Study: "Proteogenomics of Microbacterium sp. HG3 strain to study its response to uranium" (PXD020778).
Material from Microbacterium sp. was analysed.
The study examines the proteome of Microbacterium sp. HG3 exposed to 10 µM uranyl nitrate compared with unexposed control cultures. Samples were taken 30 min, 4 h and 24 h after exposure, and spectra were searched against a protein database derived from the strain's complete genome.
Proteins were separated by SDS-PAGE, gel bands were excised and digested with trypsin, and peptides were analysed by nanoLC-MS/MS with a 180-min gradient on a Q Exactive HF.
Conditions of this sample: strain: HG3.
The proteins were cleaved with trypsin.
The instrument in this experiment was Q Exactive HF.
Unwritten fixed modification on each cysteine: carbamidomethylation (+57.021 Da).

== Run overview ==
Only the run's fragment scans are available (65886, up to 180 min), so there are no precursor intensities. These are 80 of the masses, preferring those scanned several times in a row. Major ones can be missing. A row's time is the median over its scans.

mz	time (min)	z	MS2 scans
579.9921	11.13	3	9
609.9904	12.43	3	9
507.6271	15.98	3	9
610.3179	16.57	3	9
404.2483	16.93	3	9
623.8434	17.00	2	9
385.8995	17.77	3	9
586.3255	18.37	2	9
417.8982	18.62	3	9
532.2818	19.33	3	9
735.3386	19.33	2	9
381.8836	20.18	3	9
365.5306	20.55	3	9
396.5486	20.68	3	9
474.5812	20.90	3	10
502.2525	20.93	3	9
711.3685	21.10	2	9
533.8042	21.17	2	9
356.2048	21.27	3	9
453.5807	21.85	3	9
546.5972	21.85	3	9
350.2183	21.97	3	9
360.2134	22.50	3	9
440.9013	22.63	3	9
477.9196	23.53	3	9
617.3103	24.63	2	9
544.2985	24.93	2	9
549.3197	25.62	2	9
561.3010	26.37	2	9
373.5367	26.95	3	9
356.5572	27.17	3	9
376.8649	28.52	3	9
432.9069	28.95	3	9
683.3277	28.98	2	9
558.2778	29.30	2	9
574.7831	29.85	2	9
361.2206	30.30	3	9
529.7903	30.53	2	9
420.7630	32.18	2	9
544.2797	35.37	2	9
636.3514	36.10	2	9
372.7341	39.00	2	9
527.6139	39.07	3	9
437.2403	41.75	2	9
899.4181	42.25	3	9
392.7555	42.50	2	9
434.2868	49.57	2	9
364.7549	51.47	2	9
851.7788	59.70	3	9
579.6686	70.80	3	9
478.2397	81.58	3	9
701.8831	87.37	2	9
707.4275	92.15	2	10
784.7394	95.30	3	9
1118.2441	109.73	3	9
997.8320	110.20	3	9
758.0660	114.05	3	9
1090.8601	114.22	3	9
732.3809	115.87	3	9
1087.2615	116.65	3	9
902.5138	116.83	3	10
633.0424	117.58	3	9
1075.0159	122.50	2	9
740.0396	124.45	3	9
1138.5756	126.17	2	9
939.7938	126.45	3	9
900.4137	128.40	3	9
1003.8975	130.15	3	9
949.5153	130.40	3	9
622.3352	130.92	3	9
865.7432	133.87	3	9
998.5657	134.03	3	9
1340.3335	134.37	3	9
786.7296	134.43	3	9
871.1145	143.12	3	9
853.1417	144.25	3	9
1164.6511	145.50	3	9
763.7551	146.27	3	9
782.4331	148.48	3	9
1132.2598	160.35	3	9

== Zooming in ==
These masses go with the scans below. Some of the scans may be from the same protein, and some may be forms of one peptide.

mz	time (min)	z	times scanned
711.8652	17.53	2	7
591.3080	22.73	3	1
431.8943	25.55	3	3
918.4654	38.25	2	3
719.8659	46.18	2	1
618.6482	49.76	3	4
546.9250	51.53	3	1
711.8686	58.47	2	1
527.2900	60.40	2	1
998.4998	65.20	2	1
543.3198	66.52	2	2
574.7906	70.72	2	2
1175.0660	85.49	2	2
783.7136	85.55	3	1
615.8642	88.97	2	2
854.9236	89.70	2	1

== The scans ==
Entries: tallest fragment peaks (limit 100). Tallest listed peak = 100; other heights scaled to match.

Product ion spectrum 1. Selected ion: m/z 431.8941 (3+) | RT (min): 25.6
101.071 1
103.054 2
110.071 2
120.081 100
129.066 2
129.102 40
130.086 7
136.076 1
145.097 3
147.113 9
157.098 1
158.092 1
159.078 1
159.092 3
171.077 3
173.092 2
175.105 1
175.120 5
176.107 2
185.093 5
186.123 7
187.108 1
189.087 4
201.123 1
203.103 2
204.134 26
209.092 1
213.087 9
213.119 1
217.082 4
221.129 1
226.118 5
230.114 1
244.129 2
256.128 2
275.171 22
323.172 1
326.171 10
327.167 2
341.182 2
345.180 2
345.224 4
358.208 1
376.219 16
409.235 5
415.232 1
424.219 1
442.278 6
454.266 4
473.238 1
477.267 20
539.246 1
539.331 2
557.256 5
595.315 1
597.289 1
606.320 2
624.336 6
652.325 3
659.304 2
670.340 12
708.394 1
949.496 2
Peptide call: TDKPDLFTTAGK (secure, 99%)
Source protein: Acyl-CoA carboxylase subunit beta (PWF71_05670, A0AAJ5VDB9, Microbacterium maritypicum)
Peak labels:
120.081 immonium F
129.102 y1-H2O
204.134 y2
275.171 y3
477.267 y5
376.219 y4
670.340 b6
326.171 int. PDL
147.113 y1
213.087 int. PD
130.086 y1-NH3
186.123 y2-H2O
624.336 y6
557.256 b5
185.093 int. PD-CO
454.266 int. KPDL
217.082 b2
189.087 a2
652.325 b6-H2O
345.180 b3
203.103 int. TT
129.066 int. AG
244.129 int. DK
341.182 int. DKP
949.496 y9
327.167 b3-H2O
606.320 y6-H2O
173.092 b3++
424.219 b4-H2O
539.246 b5-H2O
358.208 y4-H2O
187.108 y2-NH3
230.114 int. TAG
473.238 int. PDLF
101.071 int. AG-CO

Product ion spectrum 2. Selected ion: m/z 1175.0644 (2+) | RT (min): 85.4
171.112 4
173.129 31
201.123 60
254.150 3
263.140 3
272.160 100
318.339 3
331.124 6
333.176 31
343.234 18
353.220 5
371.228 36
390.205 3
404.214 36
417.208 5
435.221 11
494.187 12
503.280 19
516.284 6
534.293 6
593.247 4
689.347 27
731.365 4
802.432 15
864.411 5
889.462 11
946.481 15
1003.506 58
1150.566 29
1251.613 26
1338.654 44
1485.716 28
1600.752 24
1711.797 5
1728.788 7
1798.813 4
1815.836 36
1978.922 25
Peptide call: TVAVYSQDFSTFGGSLGEVAGEK (secure, 99%)
Source protein: Acyl-CoA carboxylase subunit beta (PWF71_05670, A0AAJ5VDB9, Microbacterium maritypicum)
Peak labels:
272.160 b3
201.123 b2
1003.506 y11
1338.654 y14
404.214 y4
1815.836 y18
371.228 b4
173.129 a2
333.176 y3
1150.566 y12
1485.716 y15
689.347 y7
1251.613 y13
1978.922 y19
1600.752 y16
503.280 y5
343.234 a4
802.432 y8
946.481 y10
494.187 int. YSQD
889.462 y9
1728.788 y17
331.124 int. SQD
516.284 b5-H2O
534.293 b5
864.411 b8
1711.797 y17-NH3
353.220 b4-H2O
731.365 b7-H2O
171.112 int. VA
1798.813 y18-NH3
263.140 int. VY
254.150 b3-H2O

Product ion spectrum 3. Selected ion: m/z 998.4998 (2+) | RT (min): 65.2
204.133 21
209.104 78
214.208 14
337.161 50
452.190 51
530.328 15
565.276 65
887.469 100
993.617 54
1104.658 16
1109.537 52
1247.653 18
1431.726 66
Peptide call: AHQDLPSGGFVPMENIVGK (probable, 90%)
Peak labels:
887.469 y8
209.104 b2
1431.726 y14
565.276 b5
1109.537 b11
452.190 b4
337.161 b3
204.133 y2
1247.653 y12
530.328 y5

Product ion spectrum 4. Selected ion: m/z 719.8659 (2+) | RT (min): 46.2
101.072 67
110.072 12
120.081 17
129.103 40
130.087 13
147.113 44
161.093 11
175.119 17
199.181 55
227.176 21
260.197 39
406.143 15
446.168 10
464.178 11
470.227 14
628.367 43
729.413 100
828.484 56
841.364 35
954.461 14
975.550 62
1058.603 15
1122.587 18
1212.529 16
Peptide call: TSQM(+15.99)FVTGPDVIK (secure, 99%)
Source protein: Acyl-CoA carboxylase subunit beta (PWF71_05670, A0AAJ5VDB9, Microbacterium maritypicum)
Peak labels:
729.413 y7
101.072 immonium Q
975.550 y9
828.484 y8
147.113 y1
628.367 y6
129.103 y1-H2O
260.197 y2
1122.587 y10
120.081 immonium F
130.087 y1-NH3
464.178 b4
161.093 a2
446.168 b4-H2O

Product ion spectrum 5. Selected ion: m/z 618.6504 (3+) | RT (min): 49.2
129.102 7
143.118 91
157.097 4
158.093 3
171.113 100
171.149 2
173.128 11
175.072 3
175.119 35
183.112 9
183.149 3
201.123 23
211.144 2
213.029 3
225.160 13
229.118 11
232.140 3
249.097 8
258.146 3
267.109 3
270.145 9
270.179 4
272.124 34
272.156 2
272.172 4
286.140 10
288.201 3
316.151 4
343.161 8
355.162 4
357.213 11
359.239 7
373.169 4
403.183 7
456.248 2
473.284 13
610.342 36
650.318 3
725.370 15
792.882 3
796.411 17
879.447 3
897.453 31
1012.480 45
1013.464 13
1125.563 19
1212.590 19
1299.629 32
Peptide call: VAVGDISSLDTADHNAIR (secure, 99%)
Peak labels:
171.113 b2
143.118 a2
1012.480 y9
610.342 y5
175.119 y1
272.124 int. VGD
1299.629 y12
897.453 y8
201.123 int. IS
1125.563 y10
1212.590 y11
796.411 y7
725.370 y6
473.284 y4
229.118 int. DI
173.128 int. IS-CO
286.140 int. GDI
183.112 int. IS-H2O
343.161 int. AVGD
359.239 y3
129.102 int. VG-CO
403.183 int. DISS
157.097 int. VG
373.169 int. GDIS
316.151 int. DIS
270.179 b3
158.093 y1-NH3
792.882 y15++
650.318 y12++
879.447 y8-H2O
288.201 y2
175.072 int. SS

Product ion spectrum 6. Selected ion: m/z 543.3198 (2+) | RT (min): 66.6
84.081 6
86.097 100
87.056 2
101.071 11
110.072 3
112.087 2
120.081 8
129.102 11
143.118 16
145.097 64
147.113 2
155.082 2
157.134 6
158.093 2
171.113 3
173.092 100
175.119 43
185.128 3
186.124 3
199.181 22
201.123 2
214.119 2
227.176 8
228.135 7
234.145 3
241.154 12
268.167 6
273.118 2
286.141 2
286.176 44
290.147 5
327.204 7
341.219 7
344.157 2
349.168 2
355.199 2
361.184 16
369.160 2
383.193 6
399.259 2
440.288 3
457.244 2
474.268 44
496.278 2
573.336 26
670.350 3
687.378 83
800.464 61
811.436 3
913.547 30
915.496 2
Peptide call: TALLNVLADR (secure, 99%)
Peak labels:
173.092 b2
86.097 immonium L/I
687.378 y6
145.097 a2
800.464 y7
286.176 b3
474.268 y4
175.119 y1
913.547 y8
573.336 y5
199.181 int. LL-CO
361.184 y3
227.176 int. LL
228.135 int. LN
341.219 int. LLN
327.204 int. LNV
268.167 b3-H2O
157.134 int. AL-CO
290.147 y2
185.128 int. AL
440.288 int. LLNV
670.350 y6-NH3
186.124 int. NV-CO
214.119 int. NV
496.278 b5-NH3
273.118 y2-NH3
87.056 immonium N
158.093 y1-NH3
457.244 y4-NH3
112.087 immonium R-NH3
344.157 y3-NH3
399.259 b4
155.082 b2-H2O

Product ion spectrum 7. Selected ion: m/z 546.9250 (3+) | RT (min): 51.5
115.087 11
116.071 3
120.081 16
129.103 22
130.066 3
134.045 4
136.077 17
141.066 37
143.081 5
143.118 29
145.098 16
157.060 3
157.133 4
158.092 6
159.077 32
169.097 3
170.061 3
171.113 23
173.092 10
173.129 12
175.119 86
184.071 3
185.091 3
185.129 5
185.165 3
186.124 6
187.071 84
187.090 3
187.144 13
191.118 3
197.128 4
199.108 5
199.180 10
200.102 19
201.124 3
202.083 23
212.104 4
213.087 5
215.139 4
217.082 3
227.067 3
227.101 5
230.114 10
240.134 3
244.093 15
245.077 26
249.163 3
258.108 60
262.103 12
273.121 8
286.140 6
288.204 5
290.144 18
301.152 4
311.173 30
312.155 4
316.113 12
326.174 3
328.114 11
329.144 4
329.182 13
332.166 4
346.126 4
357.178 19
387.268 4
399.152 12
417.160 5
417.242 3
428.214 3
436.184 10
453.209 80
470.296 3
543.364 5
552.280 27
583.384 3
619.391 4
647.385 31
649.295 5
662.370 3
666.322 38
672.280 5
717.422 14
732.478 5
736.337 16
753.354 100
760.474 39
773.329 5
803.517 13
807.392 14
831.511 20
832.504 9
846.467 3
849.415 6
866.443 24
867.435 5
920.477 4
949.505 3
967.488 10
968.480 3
Peptide call: ADAVADETLSNVYDR (secure, 99%)
Peak labels:
753.354 y6
175.119 y1
187.071 b2
453.209 y3
258.108 b3
666.322 y5
159.077 a2
143.118 int. AV-CO
552.280 y4
245.077 int. DE
866.443 y7
202.083 int. SN
171.113 int. AV
357.178 b4
290.144 y2
136.077 immonium Y
736.337 y6-NH3
187.144 int. TL-CO
329.182 a4
173.129 int. LS-CO
316.113 int. ADE
328.114 int. DET-H2O
967.488 y8
436.184 y3-NH3
230.114 a3
273.121 y2-NH3
849.415 y7-NH3
158.092 y1-NH3
286.140 int. DAV
649.295 y5-NH3
417.160 int. ADET
672.280 b7
773.329 b8
197.128 int. TL-H2O
346.126 int. DET
215.139 int. TL
301.152 int. SNV
428.214 b5
227.067 int. DE-H2O
201.124 int. LS
217.082 int. DE-CO
184.071 int. SN-H2O

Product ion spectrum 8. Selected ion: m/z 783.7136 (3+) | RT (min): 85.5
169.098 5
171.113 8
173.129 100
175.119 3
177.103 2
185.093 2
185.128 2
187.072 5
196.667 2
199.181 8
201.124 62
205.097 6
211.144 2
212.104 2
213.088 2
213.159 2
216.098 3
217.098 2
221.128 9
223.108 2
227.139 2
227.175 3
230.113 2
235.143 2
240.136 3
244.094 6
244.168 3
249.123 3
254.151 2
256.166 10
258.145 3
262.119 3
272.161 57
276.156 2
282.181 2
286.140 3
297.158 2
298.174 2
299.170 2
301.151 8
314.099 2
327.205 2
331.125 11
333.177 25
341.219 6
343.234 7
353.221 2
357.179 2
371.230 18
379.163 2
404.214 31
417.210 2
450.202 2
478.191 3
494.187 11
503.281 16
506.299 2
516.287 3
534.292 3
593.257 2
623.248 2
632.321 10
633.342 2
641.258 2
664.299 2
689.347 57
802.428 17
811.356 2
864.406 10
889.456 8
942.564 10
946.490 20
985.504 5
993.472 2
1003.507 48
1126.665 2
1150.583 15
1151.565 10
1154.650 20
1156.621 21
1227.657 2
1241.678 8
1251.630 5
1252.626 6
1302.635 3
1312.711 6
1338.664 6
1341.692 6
Same neutral mass as scan 2, at another charge and at about the same time. Recurring here: scan 2's y7, y8, y9, y10, y11, y12, y13 and y14.
Peptide call: TVAVYSQDFSTFGGSLGEVAGEK (secure, 99%)
Source protein: Acyl-CoA carboxylase subunit beta (PWF71_05670, A0AAJ5VDB9, Microbacterium maritypicum)
Peak labels:
173.129 a2
201.124 b2
689.347 y7
272.161 b3
1003.507 y11
404.214 y4
333.177 y3
946.490 y10
371.230 b4
802.428 y8
503.281 y5
1150.583 y12
331.125 int. SQD
494.187 int. YSQD
632.321 y6
864.406 b8
221.128 int. TF-CO
171.113 int. VA
889.456 y9
343.234 a4
1338.664 y14
205.097 int. FG
244.094 int. QD
1252.626 y13 isotope
187.072 int. GE
1251.630 y13
985.504 y11-H2O
286.140 int. GEV
516.287 b5-H2O
216.098 int. SQ
244.168 a3
258.145 y2-H2O
534.292 b5
478.191 int. SQDF
249.123 int. TF
262.119 int. FGG
254.151 b3-H2O
993.472 b9-H2O
353.221 b4-H2O
379.163 int. YSQ
276.156 y2
357.179 int. GEVA
506.299 a5
177.103 int. FG-CO

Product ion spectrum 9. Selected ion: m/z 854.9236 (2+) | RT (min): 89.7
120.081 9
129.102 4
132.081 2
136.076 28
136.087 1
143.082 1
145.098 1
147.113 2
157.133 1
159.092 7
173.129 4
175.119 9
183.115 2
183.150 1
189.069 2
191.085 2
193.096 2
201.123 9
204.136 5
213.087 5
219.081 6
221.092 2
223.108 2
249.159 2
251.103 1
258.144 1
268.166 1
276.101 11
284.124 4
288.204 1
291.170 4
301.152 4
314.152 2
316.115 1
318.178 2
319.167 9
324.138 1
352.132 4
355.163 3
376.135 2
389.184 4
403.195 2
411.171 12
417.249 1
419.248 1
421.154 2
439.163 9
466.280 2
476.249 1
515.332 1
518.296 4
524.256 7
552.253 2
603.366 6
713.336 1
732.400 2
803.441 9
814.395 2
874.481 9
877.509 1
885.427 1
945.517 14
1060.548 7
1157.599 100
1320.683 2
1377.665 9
Peptide call: ISMGYPDAAAEALMLR (secure, 99%)
Source protein: MoxR family ATPase (PWF71_13170, A0AAJ5SFS6, Microbacterium maritypicum)
Peak labels:
1157.599 y11
136.076 immonium Y
945.517 y9
276.101 int. SMG
803.441 y7
874.481 y8
201.123 b2
1377.665 y13
439.163 int. SMGY
175.119 y1
524.256 a5
1060.548 y10
219.081 int. SM
603.366 y5
213.087 int. PD
284.124 int. PDA
352.132 int. MGY
389.184 b4
173.129 a2
355.163 int. PDAA
191.085 int. SM-CO
1320.683 y12
221.092 int. GY
732.400 y6
193.096 int. GY-CO
314.152 b3-H2O
183.115 b2-H2O
552.253 b5
189.069 int. MG
143.082 int. AA
419.248 y3
288.204 y2

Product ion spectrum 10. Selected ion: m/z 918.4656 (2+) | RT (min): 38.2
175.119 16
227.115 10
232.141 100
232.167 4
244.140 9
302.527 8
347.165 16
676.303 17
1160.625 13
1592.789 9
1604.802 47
Peptide call: SRPYGDSVVTGVGTIN(+0.98)GR (probable, 90%)
Source protein: Acyl-CoA carboxylase subunit beta (PWF71_05670, A0AAJ5VDB9, Microbacterium maritypicum)
Peak labels:
232.141 y2
1604.802 b16
676.303 b6
347.165 y3
175.119 y1
1160.625 y12
227.115 b2-NH3
244.140 b2
1592.789 y16

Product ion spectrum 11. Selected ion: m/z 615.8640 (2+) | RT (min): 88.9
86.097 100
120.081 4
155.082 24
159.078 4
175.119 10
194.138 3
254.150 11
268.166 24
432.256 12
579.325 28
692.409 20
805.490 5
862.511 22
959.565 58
Peptide call: ASIPGLLFASVR (secure, 99%)
Peak labels:
86.097 immonium L/I
959.565 y9
579.325 y5
155.082 int. PG
268.166 int. IPG
862.511 y8
692.409 y6
432.256 y4
254.150 b3-H2O
175.119 y1
805.490 y7
120.081 immonium F
159.078 b2

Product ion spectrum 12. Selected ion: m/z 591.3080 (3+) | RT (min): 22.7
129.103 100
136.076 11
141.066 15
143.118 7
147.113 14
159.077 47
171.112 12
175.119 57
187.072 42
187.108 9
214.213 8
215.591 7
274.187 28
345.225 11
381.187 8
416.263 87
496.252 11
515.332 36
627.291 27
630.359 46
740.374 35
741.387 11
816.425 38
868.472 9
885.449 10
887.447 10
Peptide call: GEIKKAEEAGEDVAAVR (probable, 90%)
Source protein: Acyl-CoA carboxylase subunit beta (PWF71_05670, A0AAJ5VDB9, Microbacterium maritypicum)
Peak labels:
416.263 y4
175.119 y1
159.077 a2
630.359 y6
187.072 b2
816.425 y8
515.332 y5
274.187 y2
171.112 int. VA
741.387 y7-H2O
345.225 y3
143.118 int. VA-CO

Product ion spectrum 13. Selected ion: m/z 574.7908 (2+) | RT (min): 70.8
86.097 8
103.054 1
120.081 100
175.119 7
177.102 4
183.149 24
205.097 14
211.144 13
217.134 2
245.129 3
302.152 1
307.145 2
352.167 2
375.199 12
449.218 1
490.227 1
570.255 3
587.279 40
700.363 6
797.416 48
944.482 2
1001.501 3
Peptide call: FGFPLPDAER (secure, 99%)
Peak labels:
120.081 immonium F
797.416 y7
587.279 y5
183.149 int. PL-CO
205.097 b2
211.144 int. PL
375.199 y3
86.097 immonium L/I
175.119 y1
700.363 y6
177.102 a2
1001.501 y9
245.129 int. FP
570.255 y5-NH3
217.134 int. FP-CO
352.167 b3
944.482 y8
490.227 y4
302.152 int. GFP
449.218 b4

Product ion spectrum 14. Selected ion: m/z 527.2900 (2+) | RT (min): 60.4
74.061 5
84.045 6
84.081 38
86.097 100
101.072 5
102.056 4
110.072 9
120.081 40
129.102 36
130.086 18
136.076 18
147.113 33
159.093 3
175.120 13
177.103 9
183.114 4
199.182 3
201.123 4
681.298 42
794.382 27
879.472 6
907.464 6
Peptide call: RFDFDLIK (favoured, 75%)
Peak labels:
86.097 immonium L/I
681.298 b5
120.081 immonium F
84.081 immonium K-NH3
129.102 y1-H2O
147.113 y1
794.382 b6
130.086 y1-NH3
907.464 b7
879.472 y7-H2O

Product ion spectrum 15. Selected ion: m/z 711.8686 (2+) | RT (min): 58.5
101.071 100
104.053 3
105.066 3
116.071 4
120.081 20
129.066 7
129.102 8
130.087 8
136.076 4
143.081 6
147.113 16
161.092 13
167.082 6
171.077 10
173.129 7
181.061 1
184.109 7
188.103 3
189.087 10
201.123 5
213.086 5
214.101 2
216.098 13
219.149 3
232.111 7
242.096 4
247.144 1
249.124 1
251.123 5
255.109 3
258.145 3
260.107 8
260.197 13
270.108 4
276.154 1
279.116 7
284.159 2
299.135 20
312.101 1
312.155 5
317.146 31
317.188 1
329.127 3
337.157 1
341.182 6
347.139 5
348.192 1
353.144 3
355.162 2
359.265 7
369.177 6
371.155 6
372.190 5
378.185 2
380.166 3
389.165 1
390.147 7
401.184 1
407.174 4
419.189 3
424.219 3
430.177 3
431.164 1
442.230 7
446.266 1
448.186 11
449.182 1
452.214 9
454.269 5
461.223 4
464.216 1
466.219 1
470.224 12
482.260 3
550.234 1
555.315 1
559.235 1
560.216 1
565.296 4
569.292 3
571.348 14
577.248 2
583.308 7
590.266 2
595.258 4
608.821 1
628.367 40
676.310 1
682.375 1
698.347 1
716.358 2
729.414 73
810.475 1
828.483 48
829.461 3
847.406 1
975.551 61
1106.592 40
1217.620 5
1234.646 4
Compared with scan 4, this peptide measures about 15.99 Da lighter. The peaks in common include that scan's y1, y2, y6, y7, y8 and y9. Shifted by that mass: that scan's b4 to 448.186, y10 to 1106.592.
Peptide call: TSQMFVTGPDVIK (secure, 99%)
Source protein: Acyl-CoA carboxylase subunit beta (PWF71_05670, A0AAJ5VDB9, Microbacterium maritypicum)
Peak labels:
101.071 immonium Q
729.414 y7
975.551 y9
828.483 y8
1106.592 y10
628.367 y6
317.146 b3
120.081 immonium F
299.135 b3-H2O
147.113 y1
571.348 y5
216.098 int. SQ
161.092 a2
260.197 y2
448.186 b4
189.087 b2
171.077 b2-H2O
129.102 y1-H2O
260.107 int. QM
130.087 y1-NH3
173.129 int. VT-CO
279.116 int. MF
359.265 y3
232.111 int. QM-CO
369.177 int. GPDV
371.155 int. TGPD
312.155 int. PDV
251.123 int. MF-CO
213.086 int. PD
347.139 int. SQM
201.123 int. VT
1217.620 y11-NH3
270.108 int. GPD
407.174 int. QMF
1234.646 y11
595.258 b5
219.149 int. FV-CO
329.127 int. SQM-H2O
430.177 b4-H2O
258.145 int. VTG
188.103 int. SQ-CO
104.053 immonium M
577.248 b5-H2O
378.185 int. MFV
431.164 b4-NH3
247.144 int. FV
676.310 b6-H2O
810.475 y8-H2O
608.821 y11-H2O++
348.192 int. FVT

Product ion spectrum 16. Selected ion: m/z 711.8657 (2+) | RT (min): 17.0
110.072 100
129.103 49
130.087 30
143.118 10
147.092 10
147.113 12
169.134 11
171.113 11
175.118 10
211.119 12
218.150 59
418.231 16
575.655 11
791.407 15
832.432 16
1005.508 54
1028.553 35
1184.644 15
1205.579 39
Peptide call: ARYTEAVVDAEAK (probable, 90%)
Source protein: Acyl-CoA carboxylase subunit beta (PWF71_05670, A0AAJ5VDB9, Microbacterium maritypicum)
Peak labels:
218.150 y2
1005.508 b9
129.103 y1-H2O
1205.579 b11
130.087 y1-NH3
418.231 y4
791.407 b7
147.113 y1
211.119 b2-NH3
171.113 int. AV
143.118 int. AV-CO

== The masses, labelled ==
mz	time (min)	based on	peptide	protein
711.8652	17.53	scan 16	ARYTEAVVDAEAK	Acyl-CoA carboxylase subunit beta (A0AAJ5VDB9)
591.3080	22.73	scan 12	GEIKKAEEAGEDVAAVR	Acyl-CoA carboxylase subunit beta (A0AAJ5VDB9)
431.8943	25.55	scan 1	TDKPDLFTTAGK	Acyl-CoA carboxylase subunit beta (A0AAJ5VDB9)
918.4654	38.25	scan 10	SRPYGDSVVTGVGTIN(+0.98)GR	Acyl-CoA carboxylase subunit beta (A0AAJ5VDB9)
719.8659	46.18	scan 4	TSQM(+15.99)FVTGPDVIK	Acyl-CoA carboxylase subunit beta (A0AAJ5VDB9)
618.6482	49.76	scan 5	VAVGDISSLDTADHNAIR	-
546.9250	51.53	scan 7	ADAVADETLSNVYDR	-
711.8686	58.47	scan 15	TSQMFVTGPDVIK	Acyl-CoA carboxylase subunit beta (A0AAJ5VDB9)
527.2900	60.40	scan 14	RFDFDLIK (uncertain)	-
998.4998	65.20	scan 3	AHQDLPSGGFVPMENIVGK	-
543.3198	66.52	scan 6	TALLNVLADR	-
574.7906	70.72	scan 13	FGFPLPDAER	-
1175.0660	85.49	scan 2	TVAVYSQDFSTFGGSLGEVAGEK	Acyl-CoA carboxylase subunit beta (A0AAJ5VDB9)
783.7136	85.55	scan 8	TVAVYSQDFSTFGGSLGEVAGEK	Acyl-CoA carboxylase subunit beta (A0AAJ5VDB9)
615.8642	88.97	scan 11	ASIPGLLFASVR	-
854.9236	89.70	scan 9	ISMGYPDAAAEALMLR	MoxR family ATPase (A0AAJ5SFS6)

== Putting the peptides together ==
- Scans 1, 2, 4, 8, 10, 12, 15 and 16: 6 peptides of Acyl-CoA carboxylase subunit beta (PWF71_05670, A0AAJ5VDB9, Microbacterium maritypicum). These scans cover residues 5-16, 22-34, 79-119, 199-211 and 456-472 of its 532 residues.